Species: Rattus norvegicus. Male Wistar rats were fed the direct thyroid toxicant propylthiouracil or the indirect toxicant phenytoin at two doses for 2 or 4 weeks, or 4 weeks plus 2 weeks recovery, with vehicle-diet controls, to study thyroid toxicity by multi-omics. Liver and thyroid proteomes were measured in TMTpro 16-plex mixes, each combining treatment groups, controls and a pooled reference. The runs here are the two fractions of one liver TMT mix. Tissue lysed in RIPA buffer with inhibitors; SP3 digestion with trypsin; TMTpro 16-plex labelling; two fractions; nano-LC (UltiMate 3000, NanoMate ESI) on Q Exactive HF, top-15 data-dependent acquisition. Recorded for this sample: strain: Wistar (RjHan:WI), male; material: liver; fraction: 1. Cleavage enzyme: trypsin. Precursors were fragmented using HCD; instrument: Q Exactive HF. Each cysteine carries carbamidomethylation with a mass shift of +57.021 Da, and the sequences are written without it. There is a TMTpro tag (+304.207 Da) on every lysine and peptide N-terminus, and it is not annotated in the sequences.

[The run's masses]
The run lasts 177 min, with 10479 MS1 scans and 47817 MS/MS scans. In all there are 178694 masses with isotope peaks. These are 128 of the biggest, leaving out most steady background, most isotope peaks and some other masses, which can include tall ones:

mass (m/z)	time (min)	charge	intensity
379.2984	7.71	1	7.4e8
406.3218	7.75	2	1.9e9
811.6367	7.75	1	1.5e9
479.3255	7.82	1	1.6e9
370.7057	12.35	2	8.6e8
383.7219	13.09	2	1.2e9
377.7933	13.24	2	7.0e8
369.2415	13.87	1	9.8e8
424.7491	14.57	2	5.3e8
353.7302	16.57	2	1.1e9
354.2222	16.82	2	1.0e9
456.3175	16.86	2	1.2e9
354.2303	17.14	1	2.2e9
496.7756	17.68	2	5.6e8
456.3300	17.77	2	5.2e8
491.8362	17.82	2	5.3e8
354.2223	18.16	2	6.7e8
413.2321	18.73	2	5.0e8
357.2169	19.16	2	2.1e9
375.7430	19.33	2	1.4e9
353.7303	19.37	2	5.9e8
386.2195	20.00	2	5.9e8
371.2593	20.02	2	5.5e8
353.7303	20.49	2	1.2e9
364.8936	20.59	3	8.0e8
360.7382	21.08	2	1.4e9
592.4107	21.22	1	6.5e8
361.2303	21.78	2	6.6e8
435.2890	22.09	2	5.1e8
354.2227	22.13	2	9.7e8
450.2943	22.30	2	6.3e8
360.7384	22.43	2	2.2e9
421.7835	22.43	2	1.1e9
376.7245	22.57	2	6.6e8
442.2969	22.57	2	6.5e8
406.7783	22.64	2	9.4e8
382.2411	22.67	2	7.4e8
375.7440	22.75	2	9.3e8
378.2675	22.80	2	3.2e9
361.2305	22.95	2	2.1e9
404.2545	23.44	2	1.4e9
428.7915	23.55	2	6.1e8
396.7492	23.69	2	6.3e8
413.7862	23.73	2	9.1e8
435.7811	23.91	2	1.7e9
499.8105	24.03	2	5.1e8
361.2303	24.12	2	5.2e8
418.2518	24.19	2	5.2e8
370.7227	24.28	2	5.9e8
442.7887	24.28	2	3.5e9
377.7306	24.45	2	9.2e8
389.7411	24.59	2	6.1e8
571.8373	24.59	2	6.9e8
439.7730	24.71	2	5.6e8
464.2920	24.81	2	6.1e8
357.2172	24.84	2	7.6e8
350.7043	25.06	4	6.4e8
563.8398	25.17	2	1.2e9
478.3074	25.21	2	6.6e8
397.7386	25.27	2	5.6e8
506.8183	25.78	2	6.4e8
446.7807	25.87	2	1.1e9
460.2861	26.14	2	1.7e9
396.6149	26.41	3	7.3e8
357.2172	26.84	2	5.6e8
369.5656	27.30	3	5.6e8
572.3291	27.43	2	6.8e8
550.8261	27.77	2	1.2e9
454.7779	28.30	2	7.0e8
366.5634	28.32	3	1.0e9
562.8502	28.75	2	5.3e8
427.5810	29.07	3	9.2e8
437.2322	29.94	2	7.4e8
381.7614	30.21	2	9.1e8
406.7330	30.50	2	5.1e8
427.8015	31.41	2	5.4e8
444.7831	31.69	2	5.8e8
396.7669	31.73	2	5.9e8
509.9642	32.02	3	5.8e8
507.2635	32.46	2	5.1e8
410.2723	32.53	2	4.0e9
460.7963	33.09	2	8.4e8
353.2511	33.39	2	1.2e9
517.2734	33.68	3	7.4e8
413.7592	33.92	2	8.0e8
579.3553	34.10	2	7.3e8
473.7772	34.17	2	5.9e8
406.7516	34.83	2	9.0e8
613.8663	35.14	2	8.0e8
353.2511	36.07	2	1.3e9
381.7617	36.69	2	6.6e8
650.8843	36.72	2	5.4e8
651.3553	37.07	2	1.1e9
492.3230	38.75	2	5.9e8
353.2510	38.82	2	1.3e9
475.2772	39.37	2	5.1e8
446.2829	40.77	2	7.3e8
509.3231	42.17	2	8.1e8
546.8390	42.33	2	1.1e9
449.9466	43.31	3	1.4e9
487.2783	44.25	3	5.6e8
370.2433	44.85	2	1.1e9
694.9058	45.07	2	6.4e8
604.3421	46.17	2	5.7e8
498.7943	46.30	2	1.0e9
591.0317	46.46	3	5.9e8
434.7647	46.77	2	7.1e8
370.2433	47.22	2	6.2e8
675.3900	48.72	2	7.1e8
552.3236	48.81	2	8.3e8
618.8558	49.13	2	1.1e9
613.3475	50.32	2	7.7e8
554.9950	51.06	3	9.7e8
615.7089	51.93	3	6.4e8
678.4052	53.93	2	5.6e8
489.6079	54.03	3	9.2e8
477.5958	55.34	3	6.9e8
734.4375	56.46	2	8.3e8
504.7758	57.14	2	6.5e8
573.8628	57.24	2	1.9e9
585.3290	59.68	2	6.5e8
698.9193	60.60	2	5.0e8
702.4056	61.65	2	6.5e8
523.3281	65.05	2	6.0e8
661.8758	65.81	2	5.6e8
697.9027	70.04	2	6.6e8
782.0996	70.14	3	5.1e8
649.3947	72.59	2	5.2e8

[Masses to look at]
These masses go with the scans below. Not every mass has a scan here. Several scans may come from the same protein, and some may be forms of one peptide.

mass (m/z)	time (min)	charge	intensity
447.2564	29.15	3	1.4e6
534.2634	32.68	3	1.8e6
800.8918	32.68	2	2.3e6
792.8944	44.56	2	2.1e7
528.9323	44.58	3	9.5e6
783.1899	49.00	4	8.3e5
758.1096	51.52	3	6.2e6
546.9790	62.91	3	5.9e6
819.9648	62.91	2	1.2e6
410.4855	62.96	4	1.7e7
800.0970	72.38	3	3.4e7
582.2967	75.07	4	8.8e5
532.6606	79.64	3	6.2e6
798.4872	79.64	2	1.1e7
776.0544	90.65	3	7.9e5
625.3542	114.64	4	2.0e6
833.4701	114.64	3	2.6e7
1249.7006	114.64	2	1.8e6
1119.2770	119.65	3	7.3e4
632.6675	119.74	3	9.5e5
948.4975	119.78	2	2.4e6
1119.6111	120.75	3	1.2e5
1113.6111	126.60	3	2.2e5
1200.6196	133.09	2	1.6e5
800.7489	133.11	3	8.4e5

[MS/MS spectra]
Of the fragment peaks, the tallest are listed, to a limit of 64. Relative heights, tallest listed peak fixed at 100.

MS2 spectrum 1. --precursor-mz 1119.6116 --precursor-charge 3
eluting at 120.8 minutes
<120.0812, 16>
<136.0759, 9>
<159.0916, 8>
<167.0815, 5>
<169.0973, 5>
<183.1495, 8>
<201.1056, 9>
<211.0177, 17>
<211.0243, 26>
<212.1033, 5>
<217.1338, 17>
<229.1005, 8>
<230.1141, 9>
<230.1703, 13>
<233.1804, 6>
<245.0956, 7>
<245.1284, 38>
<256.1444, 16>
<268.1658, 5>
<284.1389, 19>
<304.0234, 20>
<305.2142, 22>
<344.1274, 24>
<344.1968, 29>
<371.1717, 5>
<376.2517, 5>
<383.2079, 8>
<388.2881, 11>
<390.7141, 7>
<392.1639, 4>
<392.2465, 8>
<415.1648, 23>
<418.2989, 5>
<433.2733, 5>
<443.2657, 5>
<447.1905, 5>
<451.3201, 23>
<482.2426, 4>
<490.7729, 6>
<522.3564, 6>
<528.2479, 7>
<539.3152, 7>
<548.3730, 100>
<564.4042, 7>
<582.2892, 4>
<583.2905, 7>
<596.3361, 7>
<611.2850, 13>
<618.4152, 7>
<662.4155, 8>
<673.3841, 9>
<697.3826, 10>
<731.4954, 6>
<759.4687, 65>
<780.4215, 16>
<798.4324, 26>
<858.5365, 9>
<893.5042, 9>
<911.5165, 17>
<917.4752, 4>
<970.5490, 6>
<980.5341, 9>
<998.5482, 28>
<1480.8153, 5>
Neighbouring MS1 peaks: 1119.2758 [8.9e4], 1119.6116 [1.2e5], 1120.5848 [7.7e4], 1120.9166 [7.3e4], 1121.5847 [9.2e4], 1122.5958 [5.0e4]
Assignments:
  451.3201 y1
  548.3730 y2
  662.4155 y3
  759.4687 y4
  858.5365 y5
  392.2465 b1
  539.3152 b2
  596.3361 b3
  697.3826 b4
  798.4324 b5
  911.5165 b6
  998.5482 b7
  780.4215 b5-H2O
  893.5042 b6-H2O
  980.5341 b7-H2O
  970.5490 a7
  201.1056 int. PM-CO
  212.1033 int. PN
  217.1338 int. PF-CO
  229.1005 int. PM
  245.0956 int. M[Oxidation]P
  245.1284 int. PF
  256.1444 int. PW-CO
  284.1389 int. PW
  344.1274 int. PMD
  344.1968 int. PFV
  371.1717 int. SPW
  383.2079 int. PWV
  392.1639 int. M[Oxidation]PF
  415.1648 int. PMDA
  443.2657 int. PFVV
  447.1905 int. DALM[Oxidation]
  528.2479 int. PMDAL
  120.0812 imm. F
  159.0916 imm. W
  305.2142 tag ion
Peptide matches:
* SFGTTISPWVVPMDALM[Oxidation]PFVVPNPK as its M+2 isotope | likely, 65%
* SFGTTISPWVVPM[Oxidation]DALMPFVVPNPK as its M+2 isotope | unlikely, 35%
From: Fumarylacetoacetase (Fah, P25093)

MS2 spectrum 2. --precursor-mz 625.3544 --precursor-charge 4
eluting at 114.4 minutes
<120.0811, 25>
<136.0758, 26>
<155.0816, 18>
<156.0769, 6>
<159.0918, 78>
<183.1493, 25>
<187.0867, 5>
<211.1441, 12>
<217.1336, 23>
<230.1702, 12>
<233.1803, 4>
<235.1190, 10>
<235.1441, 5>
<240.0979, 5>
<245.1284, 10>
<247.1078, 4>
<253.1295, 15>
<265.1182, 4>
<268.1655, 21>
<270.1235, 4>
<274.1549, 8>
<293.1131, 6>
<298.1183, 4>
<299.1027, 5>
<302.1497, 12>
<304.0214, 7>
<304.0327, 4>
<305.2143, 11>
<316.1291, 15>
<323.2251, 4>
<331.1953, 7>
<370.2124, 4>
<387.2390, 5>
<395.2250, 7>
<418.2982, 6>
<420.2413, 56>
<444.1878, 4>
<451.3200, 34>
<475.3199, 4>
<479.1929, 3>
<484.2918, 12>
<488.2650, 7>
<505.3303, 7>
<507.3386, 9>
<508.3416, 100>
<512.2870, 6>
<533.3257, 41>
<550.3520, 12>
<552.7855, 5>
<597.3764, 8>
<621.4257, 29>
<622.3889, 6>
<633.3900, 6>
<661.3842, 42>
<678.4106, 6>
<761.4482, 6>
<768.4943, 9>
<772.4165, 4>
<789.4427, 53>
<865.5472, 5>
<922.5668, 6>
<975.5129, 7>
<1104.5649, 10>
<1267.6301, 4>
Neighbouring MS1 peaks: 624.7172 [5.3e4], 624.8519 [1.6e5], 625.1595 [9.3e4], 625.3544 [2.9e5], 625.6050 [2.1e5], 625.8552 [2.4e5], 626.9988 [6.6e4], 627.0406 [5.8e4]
Assignments:
  451.3200 y1
  508.3416 y2
  621.4257 y3
  768.4943 y4
  865.5472 y5
  922.5668 y6
  420.2413 b1
  533.3257 b2
  661.3842 b3
  789.4427 b4
  1104.5649 b6
  1267.6301 b7
  772.4165 b4-NH3
  505.3303 a2
  633.3900 a3
  761.4482 a4
  155.0816 int. GP
  183.1493 int. PL-CO
  211.1441 int. PL
  217.1336 int. PF-CO
  245.1284 int. PF
  265.1182 int. EY-CO
  268.1655 int. PLG
  293.1131 int. EY
  298.1183 int. WE-H2O
  302.1497 int. GPF
  316.1291 int. WE
  444.1878 int. QWE
  479.1929 int. WEY
  512.2870 int. PLGPF
  120.0811 imm. F
  136.0758 imm. Y
  159.0918 imm. W
  305.2143 tag ion
Peptide matches:
* DIQQWEYVPLGPFLGK | confident, 99%
From: Fumarylacetoacetase (Fah, P25093)

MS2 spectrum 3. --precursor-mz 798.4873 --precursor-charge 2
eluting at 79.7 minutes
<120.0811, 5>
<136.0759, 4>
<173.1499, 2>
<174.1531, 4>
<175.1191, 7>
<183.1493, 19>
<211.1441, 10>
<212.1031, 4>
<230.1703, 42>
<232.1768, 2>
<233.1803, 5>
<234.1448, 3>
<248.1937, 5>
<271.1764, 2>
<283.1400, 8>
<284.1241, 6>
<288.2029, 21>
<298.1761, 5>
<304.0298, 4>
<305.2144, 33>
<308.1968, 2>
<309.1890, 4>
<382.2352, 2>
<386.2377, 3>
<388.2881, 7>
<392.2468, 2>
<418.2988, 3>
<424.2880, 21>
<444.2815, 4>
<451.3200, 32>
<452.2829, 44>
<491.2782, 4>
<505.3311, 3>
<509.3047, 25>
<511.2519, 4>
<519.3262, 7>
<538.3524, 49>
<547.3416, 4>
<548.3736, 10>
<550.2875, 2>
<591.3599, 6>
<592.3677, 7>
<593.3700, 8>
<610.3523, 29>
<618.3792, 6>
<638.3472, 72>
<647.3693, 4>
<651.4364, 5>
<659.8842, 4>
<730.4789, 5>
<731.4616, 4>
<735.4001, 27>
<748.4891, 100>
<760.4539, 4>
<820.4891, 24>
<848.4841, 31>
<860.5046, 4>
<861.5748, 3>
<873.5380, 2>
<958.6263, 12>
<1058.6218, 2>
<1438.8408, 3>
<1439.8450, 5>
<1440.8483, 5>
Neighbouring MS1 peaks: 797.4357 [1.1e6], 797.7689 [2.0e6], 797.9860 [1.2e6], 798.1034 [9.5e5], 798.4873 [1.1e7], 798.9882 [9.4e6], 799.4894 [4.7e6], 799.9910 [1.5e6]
Assignments:
  451.3200 y1
  538.3524 y2
  651.4364 y3
  748.4891 y4
  861.5748 y5
  958.6263 y6
  452.2829 b1
  509.3047 b2
  638.3472 b3
  735.4001 b4
  848.4841 b5
  1058.6218 b7
  730.4789 y4-H2O
  731.4616 y4-NH3
  424.2880 a1
  610.3523 a3
  820.4891 a5
  183.1493 int. PI-CO
  211.1441 int. PI
  284.1241 int. GEP
  298.1761 int. PIS
  308.1968 int. PIP
  120.0811 imm. F
  305.2144 tag ion
Peptide matches:
* FGEPIPISK | confident, 99%
From: Fumarylacetoacetase (Fah, P25093)

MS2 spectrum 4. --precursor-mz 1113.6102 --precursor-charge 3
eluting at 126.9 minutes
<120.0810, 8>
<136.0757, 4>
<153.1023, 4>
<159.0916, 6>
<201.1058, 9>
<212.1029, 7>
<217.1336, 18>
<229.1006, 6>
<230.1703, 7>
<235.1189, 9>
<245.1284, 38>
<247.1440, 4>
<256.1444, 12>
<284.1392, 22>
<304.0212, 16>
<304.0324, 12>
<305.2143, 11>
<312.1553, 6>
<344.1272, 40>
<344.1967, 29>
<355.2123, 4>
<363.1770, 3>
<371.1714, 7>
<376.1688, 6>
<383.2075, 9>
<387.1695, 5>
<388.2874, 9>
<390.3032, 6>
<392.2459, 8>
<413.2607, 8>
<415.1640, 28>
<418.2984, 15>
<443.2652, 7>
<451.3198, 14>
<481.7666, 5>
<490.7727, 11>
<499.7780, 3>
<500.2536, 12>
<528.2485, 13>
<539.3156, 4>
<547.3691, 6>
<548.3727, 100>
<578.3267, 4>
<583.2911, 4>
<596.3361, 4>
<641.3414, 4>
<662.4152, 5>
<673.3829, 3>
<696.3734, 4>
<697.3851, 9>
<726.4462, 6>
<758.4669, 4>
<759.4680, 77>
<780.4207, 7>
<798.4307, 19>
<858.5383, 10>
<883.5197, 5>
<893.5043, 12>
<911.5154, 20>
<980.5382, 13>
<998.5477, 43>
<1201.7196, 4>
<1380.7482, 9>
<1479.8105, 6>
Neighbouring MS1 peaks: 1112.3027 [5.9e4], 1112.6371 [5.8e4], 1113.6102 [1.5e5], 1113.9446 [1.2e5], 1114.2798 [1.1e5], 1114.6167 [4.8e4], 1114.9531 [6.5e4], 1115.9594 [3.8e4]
Assignments:
  451.3198 y1
  548.3727 y2
  662.4152 y3
  759.4680 y4
  858.5383 y5
  1201.7196 y8
  392.2459 b1
  539.3156 b2
  596.3361 b3
  697.3851 b4
  798.4307 b5
  911.5154 b6
  998.5477 b7
  1380.7482 b10
  1479.8105 b11
  578.3267 b3-H2O
  780.4207 b5-H2O
  893.5043 b6-H2O
  980.5382 b7-H2O
  883.5197 a6
  201.1058 int. PM-CO
  212.1029 int. PN
  217.1336 int. PF-CO
  229.1006 int. PM
  245.1284 int. PF
  247.1440 int. FV
  256.1444 int. PW-CO
  284.1392 int. PW
  344.1272 int. PMD
  344.1967 int. PFV
  371.1714 int. SPW
  376.1688 int. MPF
  383.2075 int. PWV
  415.1640 int. PMDA
  443.2652 int. PFVV
  528.2485 int. PMDAL
  120.0810 imm. F
  159.0916 imm. W
  305.2143 tag ion
Peptide matches:
* SFGTTISPWVVPMDALMPFVVPNPK | confident, 99%
From: Fumarylacetoacetase (Fah, P25093)

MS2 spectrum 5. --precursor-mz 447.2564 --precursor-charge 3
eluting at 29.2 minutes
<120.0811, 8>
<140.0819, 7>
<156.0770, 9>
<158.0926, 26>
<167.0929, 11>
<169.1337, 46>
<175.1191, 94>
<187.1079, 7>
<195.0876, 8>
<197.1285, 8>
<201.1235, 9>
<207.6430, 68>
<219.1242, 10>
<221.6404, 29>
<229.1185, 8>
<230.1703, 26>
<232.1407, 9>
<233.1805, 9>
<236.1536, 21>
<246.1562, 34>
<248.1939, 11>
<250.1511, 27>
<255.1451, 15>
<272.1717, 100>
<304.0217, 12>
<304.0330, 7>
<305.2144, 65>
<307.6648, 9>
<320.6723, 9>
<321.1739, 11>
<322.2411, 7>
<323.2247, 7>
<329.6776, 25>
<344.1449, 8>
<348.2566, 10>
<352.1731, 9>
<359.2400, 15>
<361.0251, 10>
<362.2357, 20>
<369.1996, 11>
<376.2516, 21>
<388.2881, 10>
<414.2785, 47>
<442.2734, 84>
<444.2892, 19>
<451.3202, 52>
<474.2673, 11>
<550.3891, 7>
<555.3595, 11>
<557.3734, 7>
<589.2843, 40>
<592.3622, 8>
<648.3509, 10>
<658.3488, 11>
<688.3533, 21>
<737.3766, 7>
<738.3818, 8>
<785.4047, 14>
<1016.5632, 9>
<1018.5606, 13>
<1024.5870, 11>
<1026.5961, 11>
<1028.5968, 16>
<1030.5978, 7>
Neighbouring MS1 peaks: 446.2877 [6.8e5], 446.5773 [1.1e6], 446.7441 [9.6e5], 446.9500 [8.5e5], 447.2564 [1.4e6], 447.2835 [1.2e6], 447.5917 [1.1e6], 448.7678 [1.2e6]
Assignments:
  175.1191 y1
  232.1407 y2
  369.1996 y3
  589.2843 y5
  688.3533 y6
  785.4047 y7
  442.2734 b1
  221.6404 b1^2+
  555.3595 b2
  158.0926 y1-NH3
  352.1731 y3-NH3
  414.2785 a1
  305.2144 tag ion
Peptide matches:
* HLPVGYHGR | confident, 99%
From: Fumarylacetoacetase (Fah, P25093)

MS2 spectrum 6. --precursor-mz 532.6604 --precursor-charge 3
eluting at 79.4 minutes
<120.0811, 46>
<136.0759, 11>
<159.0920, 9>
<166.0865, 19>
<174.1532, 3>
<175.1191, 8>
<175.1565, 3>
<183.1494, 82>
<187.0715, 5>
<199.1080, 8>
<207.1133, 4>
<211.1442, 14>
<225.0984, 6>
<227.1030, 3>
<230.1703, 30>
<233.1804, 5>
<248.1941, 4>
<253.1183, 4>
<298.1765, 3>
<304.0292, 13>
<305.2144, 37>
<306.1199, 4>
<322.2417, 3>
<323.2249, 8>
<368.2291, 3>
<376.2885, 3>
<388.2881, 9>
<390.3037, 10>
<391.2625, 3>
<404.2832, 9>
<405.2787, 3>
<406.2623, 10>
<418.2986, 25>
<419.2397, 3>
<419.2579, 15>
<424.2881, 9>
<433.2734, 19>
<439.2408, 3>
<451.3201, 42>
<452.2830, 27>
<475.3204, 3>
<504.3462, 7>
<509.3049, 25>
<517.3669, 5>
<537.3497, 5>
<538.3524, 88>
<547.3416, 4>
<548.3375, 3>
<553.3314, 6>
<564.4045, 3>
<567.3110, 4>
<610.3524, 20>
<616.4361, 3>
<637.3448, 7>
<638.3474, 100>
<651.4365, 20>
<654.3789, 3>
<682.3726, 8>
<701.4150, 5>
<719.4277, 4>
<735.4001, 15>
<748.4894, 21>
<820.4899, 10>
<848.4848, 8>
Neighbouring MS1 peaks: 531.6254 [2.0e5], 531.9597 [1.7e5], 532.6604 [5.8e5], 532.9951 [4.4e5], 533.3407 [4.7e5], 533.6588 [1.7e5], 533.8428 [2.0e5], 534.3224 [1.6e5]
Same neutral mass as scan 3, in a different charge state and at about the same time. Recurring here: scan 3's b2, b3, b4, b5, y1, y2, y3 and y4.
Assignments:
  451.3201 y1
  538.3524 y2
  651.4365 y3
  748.4894 y4
  452.2830 b1
  509.3049 b2
  638.3474 b3
  735.4001 b4
  848.4848 b5
  424.2881 a1
  610.3524 a3
  820.4899 a5
  183.1494 int. PI-CO
  187.0715 int. GE
  199.1080 int. EP-CO
  211.1442 int. PI
  227.1030 int. EP
  298.1765 int. PIS
  120.0811 imm. F
  305.2144 tag ion
Peptide matches:
* FGEPIPISK | confident, 99%
From: Fumarylacetoacetase (Fah, P25093)

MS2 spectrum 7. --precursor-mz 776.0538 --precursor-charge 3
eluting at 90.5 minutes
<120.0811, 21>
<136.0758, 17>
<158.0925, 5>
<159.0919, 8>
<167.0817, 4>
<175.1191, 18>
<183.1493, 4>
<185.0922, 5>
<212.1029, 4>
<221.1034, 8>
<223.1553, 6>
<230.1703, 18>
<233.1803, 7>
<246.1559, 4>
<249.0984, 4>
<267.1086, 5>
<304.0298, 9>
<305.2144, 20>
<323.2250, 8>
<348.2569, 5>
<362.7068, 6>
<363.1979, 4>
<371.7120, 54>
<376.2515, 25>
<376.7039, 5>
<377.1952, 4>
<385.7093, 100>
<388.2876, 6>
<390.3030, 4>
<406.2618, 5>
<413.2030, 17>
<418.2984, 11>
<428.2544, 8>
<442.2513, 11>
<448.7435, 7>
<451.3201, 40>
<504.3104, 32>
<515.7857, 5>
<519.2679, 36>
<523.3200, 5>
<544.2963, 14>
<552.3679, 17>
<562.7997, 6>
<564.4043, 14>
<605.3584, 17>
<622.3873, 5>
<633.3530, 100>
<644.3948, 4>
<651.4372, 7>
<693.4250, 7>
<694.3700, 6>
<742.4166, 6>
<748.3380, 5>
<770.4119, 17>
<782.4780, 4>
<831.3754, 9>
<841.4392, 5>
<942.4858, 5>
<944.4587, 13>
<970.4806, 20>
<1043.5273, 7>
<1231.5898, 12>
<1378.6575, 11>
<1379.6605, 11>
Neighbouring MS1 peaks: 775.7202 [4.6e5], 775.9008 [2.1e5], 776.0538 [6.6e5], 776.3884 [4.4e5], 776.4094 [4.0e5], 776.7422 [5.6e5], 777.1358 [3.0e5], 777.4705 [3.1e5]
Assignments:
  175.1191 y1
  246.1559 y2
  519.2679 y4
  748.3380 y6
  376.2515 b1
  504.3104 b2
  633.3530 b3
  770.4119 b4
  385.7093 b4^2+
  442.2513 b5^2+
  515.7857 b6^2+
  544.2963 b7^2+
  158.0925 y1-NH3
  831.3754 y7-CH4SO
  944.4587 y8-CH4SO
  1043.5273 y9-CH4SO
  1231.5898 y11-CH4SO
  1378.6575 y12-CH4SO
  376.7039 b4-H2O^2+
  377.1952 b4-NH3^2+
  348.2569 a1
  605.3584 a3
  742.4166 a4
  249.0984 int. EH-H2O
  267.1086 int. EH
  120.0811 imm. F
  159.0919 imm. W
  305.2144 tag ion
  1379.6605 y12-CH4SO 13C
Peptide matches:
* AQEHIFGMVLM[Oxidation]NDWSAR as its M+1 isotope | likely, 65%
* AQEHIFGM[Oxidation]VLMNDWSAR as its M+1 isotope | unlikely, 35%
From: Fumarylacetoacetase (Fah, P25093)

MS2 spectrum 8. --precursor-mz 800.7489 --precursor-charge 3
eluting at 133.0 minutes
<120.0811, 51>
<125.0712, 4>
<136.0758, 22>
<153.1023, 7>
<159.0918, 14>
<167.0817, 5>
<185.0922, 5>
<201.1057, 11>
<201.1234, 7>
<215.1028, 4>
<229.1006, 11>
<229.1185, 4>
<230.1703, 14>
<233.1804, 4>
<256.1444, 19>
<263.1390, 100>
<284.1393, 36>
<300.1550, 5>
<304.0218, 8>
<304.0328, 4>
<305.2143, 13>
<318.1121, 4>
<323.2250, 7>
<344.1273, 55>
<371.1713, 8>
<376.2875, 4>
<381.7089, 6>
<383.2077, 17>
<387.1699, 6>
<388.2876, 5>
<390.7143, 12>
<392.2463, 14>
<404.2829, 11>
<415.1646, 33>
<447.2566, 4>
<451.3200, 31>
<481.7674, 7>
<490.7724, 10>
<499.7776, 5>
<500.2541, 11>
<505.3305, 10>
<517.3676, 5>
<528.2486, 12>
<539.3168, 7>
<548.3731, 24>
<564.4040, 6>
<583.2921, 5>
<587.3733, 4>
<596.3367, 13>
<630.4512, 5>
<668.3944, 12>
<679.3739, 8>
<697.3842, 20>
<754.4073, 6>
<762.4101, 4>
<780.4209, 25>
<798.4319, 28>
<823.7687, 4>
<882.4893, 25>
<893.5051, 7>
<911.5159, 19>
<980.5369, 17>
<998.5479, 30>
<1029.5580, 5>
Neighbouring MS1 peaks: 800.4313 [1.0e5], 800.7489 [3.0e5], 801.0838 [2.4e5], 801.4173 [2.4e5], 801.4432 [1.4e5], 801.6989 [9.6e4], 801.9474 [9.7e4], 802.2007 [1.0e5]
Relative to scan 4, the neutral mass is about 938.58 Da lighter. Recurring here: scan 4's b1, b2, b3, b4, b5, b6 and b7. Shifted by that mass: scan 4's y8 to 263.1390 (y2 here).
Assignments:
  263.1390 y2
  392.2463 b1
  539.3168 b2
  596.3367 b3
  697.3842 b4
  798.4319 b5
  911.5159 b6
  998.5479 b7
  679.3739 b4-H2O
  780.4209 b5-H2O
  893.5051 b6-H2O
  980.5369 b7-H2O
  300.1550 int. DAL
  318.1121 int. MDA
  344.1273 int. PMD
  371.1713 int. SPW
  383.2077 int. PWV
  415.1646 int. PMDA
  528.2486 int. PMDAL
  120.0811 imm. F
  159.0918 imm. W
  305.2143 tag ion
Peptide matches:
* SFGTTISPWVVPMDALMPF | probable, 90%
From: Fumarylacetoacetase (Fah, P25093)

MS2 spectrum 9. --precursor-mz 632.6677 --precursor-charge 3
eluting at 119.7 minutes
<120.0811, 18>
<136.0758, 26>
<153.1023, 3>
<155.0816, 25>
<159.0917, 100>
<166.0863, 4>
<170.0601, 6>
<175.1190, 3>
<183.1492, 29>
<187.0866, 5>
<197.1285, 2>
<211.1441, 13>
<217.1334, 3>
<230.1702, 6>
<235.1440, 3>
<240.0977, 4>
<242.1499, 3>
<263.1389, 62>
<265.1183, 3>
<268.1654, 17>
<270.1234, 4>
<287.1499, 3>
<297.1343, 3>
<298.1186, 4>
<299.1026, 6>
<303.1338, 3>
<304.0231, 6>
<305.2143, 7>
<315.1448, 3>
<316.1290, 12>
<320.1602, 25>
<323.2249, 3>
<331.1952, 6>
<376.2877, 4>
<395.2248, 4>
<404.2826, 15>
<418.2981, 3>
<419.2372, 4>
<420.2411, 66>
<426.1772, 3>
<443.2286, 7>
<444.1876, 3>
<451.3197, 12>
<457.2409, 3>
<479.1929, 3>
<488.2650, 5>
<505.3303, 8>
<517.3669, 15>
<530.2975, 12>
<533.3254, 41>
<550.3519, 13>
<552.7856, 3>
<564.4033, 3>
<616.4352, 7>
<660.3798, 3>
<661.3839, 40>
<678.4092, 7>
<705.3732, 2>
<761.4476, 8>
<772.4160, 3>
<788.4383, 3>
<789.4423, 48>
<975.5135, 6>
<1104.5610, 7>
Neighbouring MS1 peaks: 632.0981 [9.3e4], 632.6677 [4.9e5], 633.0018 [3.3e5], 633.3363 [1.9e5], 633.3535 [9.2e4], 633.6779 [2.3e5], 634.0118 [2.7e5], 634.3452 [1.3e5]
Against scan 2, the neutral mass is about 602.41 Da lighter. The peaks in common include that scan's b1, b2, b3, b4 and b6. Shifted by that mass: scan 2's y4 to 166.0863 (y1 here), y5 to 263.1389 (y2 here), y6 to 320.1602 (y3 here).
Assignments:
  166.0863 y1
  263.1389 y2
  320.1602 y3
  530.2975 y5
  420.2411 b1
  533.3254 b2
  661.3839 b3
  789.4423 b4
  975.5135 b5
  1104.5610 b6
  772.4160 b4-NH3
  505.3303 a2
  761.4476 a4
  155.0816 int. GP
  183.1492 int. PL-CO
  197.1285 int. VP
  211.1441 int. PL
  242.1499 int. IQ
  268.1654 int. PLG
  287.1499 int. QW-CO
  298.1186 int. WE-H2O
  315.1448 int. QW
  316.1290 int. WE
  426.1772 int. QWE-H2O
  444.1876 int. QWE
  479.1929 int. WEY
  120.0811 imm. F
  136.0758 imm. Y
  159.0917 imm. W
  305.2143 tag ion
Peptide matches:
* DIQQWEYVPLGPF | confident, 99%
From: Fumarylacetoacetase (Fah, P25093)

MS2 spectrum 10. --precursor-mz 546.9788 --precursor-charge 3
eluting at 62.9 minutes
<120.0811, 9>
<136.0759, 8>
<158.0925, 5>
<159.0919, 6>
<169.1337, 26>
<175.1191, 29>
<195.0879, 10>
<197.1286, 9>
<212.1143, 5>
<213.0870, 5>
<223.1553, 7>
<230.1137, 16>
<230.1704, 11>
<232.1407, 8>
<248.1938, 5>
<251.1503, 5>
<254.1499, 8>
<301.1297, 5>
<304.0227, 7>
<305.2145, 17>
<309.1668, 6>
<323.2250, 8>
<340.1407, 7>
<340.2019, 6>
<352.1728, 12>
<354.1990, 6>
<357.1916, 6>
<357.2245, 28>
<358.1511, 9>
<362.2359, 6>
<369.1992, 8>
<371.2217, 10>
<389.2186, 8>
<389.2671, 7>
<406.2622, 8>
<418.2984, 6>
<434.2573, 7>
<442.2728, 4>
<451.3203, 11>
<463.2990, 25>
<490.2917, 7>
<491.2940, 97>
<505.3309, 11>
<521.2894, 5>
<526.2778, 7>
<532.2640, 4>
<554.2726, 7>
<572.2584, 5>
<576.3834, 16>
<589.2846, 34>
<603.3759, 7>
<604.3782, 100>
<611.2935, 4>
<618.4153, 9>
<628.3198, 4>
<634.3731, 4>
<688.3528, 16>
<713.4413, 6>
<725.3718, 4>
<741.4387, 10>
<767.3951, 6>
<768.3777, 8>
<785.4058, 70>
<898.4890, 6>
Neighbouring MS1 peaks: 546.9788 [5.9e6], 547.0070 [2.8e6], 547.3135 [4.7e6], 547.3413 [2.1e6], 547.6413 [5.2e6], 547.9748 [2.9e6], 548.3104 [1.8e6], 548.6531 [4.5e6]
Against scan 5, this peptide measures about 299.17 Da heavier. The peaks in common include scan 5's y1, y2, y3, y5, y6 and y7. Shifted by that mass, divided by the ion's charge: that scan's b1 to 741.4387 (b3 here), b1^2+ to 371.2217 (b3^2+ here).
Assignments:
  175.1191 y1
  232.1407 y2
  369.1992 y3
  532.2640 y4
  589.2846 y5
  688.3528 y6
  785.4058 y7
  898.4890 y8
  491.2940 b1
  604.3782 b2
  741.4387 b3
  371.2217 b3^2+
  158.0925 y1-NH3
  352.1728 y3-NH3
  572.2584 y5-NH3
  768.3777 y7-NH3
  463.2990 a1
  576.3834 a2
  713.4413 a3
  169.1337 int. PV-CO
  195.0879 int. HG
  197.1286 int. PV
  223.1553 int. LH-CO
  251.1503 int. LH
  254.1499 int. PVG
  301.1297 int. YH
  358.1511 int. GYH
  554.2726 int. PVGYH
  611.2935 int. PVGYHG
  136.0759 imm. Y
  159.0919 imm. W
  305.2145 tag ion
Peptide matches:
* WLHLPVGYHGR | confident, 99%
From: Fumarylacetoacetase (Fah, P25093)

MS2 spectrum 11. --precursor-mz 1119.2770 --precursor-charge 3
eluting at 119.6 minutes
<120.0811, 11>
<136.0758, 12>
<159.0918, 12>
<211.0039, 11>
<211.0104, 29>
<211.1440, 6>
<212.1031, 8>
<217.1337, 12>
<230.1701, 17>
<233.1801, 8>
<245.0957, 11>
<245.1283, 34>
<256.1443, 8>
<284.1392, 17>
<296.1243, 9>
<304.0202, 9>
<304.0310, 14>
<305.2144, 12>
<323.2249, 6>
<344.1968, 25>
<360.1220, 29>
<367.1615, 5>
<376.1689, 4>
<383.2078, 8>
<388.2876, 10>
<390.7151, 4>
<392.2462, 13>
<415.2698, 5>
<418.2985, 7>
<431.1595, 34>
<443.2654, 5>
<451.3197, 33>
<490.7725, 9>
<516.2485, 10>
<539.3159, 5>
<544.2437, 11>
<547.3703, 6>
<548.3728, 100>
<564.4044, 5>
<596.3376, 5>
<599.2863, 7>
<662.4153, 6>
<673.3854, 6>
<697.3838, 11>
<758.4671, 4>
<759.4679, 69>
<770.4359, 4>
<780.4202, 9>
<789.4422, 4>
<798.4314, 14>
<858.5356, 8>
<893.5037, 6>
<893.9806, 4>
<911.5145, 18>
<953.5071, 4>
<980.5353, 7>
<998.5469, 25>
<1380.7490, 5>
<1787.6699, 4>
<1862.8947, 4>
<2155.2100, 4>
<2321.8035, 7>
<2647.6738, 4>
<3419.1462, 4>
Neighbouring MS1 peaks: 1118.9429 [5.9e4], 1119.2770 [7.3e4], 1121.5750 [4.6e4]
Assignments:
  451.3197 y1
  548.3728 y2
  662.4153 y3
  759.4679 y4
  858.5356 y5
  392.2462 b1
  539.3159 b2
  596.3376 b3
  697.3838 b4
  798.4314 b5
  911.5145 b6
  998.5469 b7
  1380.7490 b10
  780.4202 b5-H2O
  893.5037 b6-H2O
  980.5353 b7-H2O
  770.4359 a5
  212.1031 int. PN
  217.1337 int. PF-CO
  245.0957 int. M[Oxidation]P
  245.1283 int. PF
  256.1443 int. PW-CO
  284.1392 int. PW
  344.1968 int. PFV
  383.2078 int. PWV
  443.2654 int. PFVV
  120.0811 imm. F
  159.0918 imm. W
  305.2144 tag ion
Peptide matches:
* SFGTTISPWVVPMDALM[Oxidation]PFVVPNPK as its M+1 isotope | possible, 60%
* SFGTTISPWVVPM[Oxidation]DALMPFVVPNPK as its M+1 isotope | unlikely, 35%
From: Fumarylacetoacetase (Fah, P25093)

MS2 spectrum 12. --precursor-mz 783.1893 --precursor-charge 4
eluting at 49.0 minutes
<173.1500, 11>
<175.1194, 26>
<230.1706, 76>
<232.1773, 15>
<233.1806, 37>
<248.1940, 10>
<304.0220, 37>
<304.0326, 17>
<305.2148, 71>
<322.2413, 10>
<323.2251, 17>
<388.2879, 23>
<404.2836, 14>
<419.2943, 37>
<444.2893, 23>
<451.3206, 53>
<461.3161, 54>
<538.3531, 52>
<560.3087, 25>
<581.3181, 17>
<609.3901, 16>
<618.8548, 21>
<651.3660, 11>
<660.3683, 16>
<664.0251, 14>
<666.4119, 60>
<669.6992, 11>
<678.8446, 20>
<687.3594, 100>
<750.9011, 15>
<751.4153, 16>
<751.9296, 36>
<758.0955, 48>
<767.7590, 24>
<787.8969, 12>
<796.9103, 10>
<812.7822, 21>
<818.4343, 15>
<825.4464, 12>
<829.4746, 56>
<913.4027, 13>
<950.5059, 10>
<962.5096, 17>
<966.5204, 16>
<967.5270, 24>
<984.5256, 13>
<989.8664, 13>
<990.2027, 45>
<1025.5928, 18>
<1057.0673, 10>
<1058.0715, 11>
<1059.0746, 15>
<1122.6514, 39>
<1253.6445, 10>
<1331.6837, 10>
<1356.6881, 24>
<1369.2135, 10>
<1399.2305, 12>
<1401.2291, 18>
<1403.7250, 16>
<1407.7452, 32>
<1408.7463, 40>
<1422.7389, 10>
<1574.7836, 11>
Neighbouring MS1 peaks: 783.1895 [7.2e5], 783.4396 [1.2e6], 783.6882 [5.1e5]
Assignments:
  451.3206 y1
  538.3531 y2
  609.3901 y3
  666.4119 y4
  829.4746 y5
  1025.5928 y7
  1122.6514 y8
  461.3161 b1
  581.3181 b7^2+
  687.3594 b9^2+
  1574.7836 b11
  787.8969 b11^2+
  669.6992 b12^3+
  1356.6881 b9-NH3
  678.8446 b9-NH3^2+
  305.2148 tag ion
Peptide matches:
* RPMGQMRPDNSKPPVYGASK as its M+1 isotope | confident, 99%
From: Fumarylacetoacetase (Fah, P25093)

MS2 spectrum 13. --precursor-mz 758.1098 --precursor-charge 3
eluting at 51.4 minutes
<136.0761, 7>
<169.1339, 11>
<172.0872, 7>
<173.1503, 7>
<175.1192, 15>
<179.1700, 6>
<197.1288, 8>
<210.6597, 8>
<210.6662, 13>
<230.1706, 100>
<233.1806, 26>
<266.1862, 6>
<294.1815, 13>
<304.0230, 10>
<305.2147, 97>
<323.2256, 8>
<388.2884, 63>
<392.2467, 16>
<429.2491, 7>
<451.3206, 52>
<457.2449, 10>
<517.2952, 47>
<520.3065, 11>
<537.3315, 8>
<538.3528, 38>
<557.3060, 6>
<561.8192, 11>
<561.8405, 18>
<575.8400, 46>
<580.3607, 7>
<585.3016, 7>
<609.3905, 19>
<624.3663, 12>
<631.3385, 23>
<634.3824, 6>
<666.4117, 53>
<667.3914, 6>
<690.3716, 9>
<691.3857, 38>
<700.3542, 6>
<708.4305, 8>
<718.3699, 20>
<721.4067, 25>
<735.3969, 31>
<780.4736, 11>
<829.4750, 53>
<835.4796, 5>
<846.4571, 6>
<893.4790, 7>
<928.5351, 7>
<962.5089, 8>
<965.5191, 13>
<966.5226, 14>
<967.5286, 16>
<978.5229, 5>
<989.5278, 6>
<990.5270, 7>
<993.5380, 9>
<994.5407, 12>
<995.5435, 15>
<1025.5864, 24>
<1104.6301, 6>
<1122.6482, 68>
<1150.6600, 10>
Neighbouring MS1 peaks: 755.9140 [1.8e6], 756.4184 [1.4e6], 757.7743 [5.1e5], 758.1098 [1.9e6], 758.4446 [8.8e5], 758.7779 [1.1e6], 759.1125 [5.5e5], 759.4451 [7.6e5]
Assignments:
  451.3206 y1
  538.3528 y2
  609.3905 y3
  666.4117 y4
  829.4750 y5
  928.5351 y6
  1122.6482 y8
  517.2952 b2
  631.3385 b3
  718.3699 b4
  575.8400 b5^2+
  624.3663 b6^2+
  1104.6301 y8-H2O
  700.3542 b4-H2O
  690.3716 a4
  169.1339 int. PV-CO
  197.1288 int. PV
  294.1815 int. PPV
  457.2449 int. PPVY
  585.3016 int. PPVYGA
  634.3824 int. NSK
  136.0761 imm. Y
  305.2147 tag ion
Peptide matches:
* PDNSKPPVYGASK | confident, 99%
From: Fumarylacetoacetase (Fah, P25093)

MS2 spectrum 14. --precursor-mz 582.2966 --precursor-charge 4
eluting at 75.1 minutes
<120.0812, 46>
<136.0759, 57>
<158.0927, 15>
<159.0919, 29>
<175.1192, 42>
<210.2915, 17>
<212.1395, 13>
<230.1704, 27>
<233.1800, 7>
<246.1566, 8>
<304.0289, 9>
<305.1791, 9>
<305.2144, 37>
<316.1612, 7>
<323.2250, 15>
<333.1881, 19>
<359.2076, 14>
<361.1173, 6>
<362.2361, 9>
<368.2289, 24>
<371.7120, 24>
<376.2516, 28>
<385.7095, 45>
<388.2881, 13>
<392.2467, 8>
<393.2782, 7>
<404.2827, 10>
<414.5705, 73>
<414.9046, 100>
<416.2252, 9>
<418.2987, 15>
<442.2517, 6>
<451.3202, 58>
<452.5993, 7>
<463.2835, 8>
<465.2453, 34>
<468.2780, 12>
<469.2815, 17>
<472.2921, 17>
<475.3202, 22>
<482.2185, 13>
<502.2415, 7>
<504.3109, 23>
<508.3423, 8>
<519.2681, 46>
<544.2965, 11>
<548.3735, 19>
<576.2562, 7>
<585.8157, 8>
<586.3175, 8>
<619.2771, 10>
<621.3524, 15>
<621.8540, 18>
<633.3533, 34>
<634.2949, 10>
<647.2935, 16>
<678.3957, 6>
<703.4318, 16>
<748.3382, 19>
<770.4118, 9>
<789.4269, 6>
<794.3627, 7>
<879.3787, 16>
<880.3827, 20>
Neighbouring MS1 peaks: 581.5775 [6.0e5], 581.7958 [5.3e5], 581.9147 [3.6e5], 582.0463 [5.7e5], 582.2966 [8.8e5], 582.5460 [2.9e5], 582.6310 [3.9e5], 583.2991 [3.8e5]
Assignments:
  175.1192 y1
  246.1566 y2
  333.1881 y3
  519.2681 y4
  634.2949 y5
  748.3382 y6
  879.3787 y7
  376.2516 b1
  504.3109 b2
  633.3533 b3
  770.4118 b4
  385.7095 b4^2+
  442.2517 b5^2+
  544.2965 b7^2+
  158.0927 y1-NH3
  316.1612 y3-NH3
  502.2415 y4-NH3
  361.1173 int. MND
  120.0812 imm. F
  159.0919 imm. W
  305.2144 tag ion
  880.3827 y7 13C
Peptide matches:
* AQEHIFGM[Oxidation]VLMNDWSAR as its M+1 isotope | probable, 85%
* AQEHIFGMVLM[Oxidation]NDWSAR as its M+1 isotope | unlikely, 5%
From: Fumarylacetoacetase (Fah, P25093)

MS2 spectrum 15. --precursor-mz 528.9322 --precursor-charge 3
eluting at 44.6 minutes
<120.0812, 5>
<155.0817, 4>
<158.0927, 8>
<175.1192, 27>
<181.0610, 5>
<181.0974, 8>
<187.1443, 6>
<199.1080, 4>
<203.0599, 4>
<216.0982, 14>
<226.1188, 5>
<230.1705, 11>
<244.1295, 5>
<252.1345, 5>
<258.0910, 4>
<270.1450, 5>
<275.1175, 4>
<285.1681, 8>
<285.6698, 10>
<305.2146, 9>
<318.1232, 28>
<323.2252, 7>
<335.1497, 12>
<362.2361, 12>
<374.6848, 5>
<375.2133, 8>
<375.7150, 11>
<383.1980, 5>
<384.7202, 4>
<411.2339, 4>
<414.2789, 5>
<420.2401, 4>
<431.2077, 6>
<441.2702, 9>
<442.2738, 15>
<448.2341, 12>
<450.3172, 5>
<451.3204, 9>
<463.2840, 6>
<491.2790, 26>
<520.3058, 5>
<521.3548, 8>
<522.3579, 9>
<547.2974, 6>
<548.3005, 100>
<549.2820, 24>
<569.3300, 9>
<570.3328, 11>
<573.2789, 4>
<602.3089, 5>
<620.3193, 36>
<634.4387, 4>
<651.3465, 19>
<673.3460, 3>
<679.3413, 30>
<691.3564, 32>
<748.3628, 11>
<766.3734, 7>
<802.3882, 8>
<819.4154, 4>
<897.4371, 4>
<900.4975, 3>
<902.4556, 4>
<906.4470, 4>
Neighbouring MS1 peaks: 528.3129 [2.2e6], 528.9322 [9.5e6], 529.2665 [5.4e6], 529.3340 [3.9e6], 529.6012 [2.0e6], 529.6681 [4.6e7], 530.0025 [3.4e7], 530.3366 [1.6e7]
Assignments:
  175.1192 y1
  335.1497 y2
  448.2341 y3
  549.2820 y4
  620.3193 y5
  691.3564 y6
  819.4154 y7
  906.4470 y8
  362.2361 b1
  491.2790 b2
  548.3005 b3
  679.3413 b4
  766.3734 b5
  158.0927 y1-NH3
  318.1232 y2-NH3
  431.2077 y3-NH3
  602.3089 y5-H2O
  673.3460 y6-H2O
  802.3882 y7-NH3
  748.3628 b5-H2O
  463.2840 a2
  520.3058 a3
  651.3465 a4
  216.0982 int. SQ
  226.1188 int. AAT-H2O
  244.1295 int. AAT
  305.2146 tag ion
Peptide matches:
* GEGMSQAATICR | confident, 99%
From: Fumarylacetoacetase (Fah, P25093)

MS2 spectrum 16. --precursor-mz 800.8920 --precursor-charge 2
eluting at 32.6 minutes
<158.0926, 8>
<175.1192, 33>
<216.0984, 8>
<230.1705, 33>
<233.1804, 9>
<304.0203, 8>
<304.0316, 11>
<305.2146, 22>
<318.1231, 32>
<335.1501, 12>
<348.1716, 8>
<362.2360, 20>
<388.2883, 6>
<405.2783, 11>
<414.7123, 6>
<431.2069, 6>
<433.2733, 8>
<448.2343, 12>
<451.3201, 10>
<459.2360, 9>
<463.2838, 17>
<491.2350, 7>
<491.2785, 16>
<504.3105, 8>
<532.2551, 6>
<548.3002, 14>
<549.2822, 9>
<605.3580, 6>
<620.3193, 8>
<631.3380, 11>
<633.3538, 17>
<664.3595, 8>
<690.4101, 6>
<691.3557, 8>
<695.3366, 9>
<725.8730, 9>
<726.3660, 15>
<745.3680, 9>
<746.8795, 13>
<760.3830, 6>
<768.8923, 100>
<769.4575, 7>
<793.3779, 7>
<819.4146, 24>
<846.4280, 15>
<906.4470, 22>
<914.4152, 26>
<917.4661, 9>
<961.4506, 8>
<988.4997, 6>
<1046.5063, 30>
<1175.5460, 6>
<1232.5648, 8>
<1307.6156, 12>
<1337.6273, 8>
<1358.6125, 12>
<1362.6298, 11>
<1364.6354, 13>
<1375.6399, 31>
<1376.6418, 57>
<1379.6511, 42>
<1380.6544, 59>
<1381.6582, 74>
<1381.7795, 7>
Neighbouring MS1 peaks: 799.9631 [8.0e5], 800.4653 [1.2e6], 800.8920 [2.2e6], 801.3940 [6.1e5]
Relative to scan 15, this peptide measures about 15.99 Da heavier. Recurring here: that scan's y1, y2, y3, y4, y5, y6, y7 and y8. Shifted by that mass: that scan's b4 to 695.3366.
Assignments:
  175.1192 y1
  335.1501 y2
  448.2343 y3
  549.2822 y4
  620.3193 y5
  691.3557 y6
  819.4146 y7
  906.4470 y8
  362.2360 b1
  491.2785 b2
  548.3002 b3
  695.3366 b4
  158.0926 y1-NH3
  318.1231 y2-NH3
  431.2069 y3-NH3
  532.2551 y4-NH3
  1046.5063 y10-CH4SO
  1175.5460 y11-CH4SO
  631.3380 b4-CH4SO
  846.4280 b6-CH4SO
  917.4661 b7-CH4SO
  988.4997 b8-CH4SO
  463.2838 a2
  768.8923 p-CH4SO^2+
  305.2146 tag ion
Peptide matches:
* GEGM[Oxidation]SQAATICR | confident, 99%
From: Fumarylacetoacetase (Fah, P25093)

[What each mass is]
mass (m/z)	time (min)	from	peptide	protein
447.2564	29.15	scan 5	HLPVGYHGR	Fah
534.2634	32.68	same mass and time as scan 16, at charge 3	GEGM[Oxidation]SQAATICR	Fah
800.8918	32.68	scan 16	GEGM[Oxidation]SQAATICR	Fah
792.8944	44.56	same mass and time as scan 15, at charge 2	GEGMSQAATICR	Fah
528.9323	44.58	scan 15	GEGMSQAATICR	Fah
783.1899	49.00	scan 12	RPMGQMRPDNSKPPVYGASK as its M+1 isotope	Fah
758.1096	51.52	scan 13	PDNSKPPVYGASK	Fah
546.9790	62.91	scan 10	WLHLPVGYHGR	Fah
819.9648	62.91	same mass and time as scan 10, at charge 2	WLHLPVGYHGR	Fah
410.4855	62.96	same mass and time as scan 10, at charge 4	WLHLPVGYHGR	Fah
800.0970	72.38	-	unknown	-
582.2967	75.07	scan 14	AQEHIFGM[Oxidation]VLMNDWSAR as its M+1 isotope (site uncertain)	Fah
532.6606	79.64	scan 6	FGEPIPISK	Fah
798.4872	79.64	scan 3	FGEPIPISK	Fah
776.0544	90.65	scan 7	AQEHIFGMVLM[Oxidation]NDWSAR as its M+1 isotope (site uncertain)	Fah
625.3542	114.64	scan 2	DIQQWEYVPLGPFLGK	Fah
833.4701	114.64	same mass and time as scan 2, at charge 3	DIQQWEYVPLGPFLGK	Fah
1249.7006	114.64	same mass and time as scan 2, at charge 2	DIQQWEYVPLGPFLGK	Fah
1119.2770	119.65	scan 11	SFGTTISPWVVPMDALM[Oxidation]PFVVPNPK as its M+1 isotope (site uncertain)	Fah
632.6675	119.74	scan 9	DIQQWEYVPLGPF	Fah
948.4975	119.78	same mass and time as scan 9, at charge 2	DIQQWEYVPLGPF	Fah
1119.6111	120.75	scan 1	SFGTTISPWVVPMDALM[Oxidation]PFVVPNPK as its M+2 isotope (site uncertain)	Fah
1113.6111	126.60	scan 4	SFGTTISPWVVPMDALMPFVVPNPK	Fah
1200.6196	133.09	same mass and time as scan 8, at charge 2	SFGTTISPWVVPMDALMPF	Fah
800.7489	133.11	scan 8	SFGTTISPWVVPMDALMPF	Fah

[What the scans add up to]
- Scans 1, 2, 3, 4, 5, 6, 7, 8, 9, 10, 11, 12, 13, 14, 15 and 16: 11 peptides of Fumarylacetoacetase (Fah, P25093). These scans cover residues 152-162, 175-194, 212-278 and 305-316 of its 419 residues.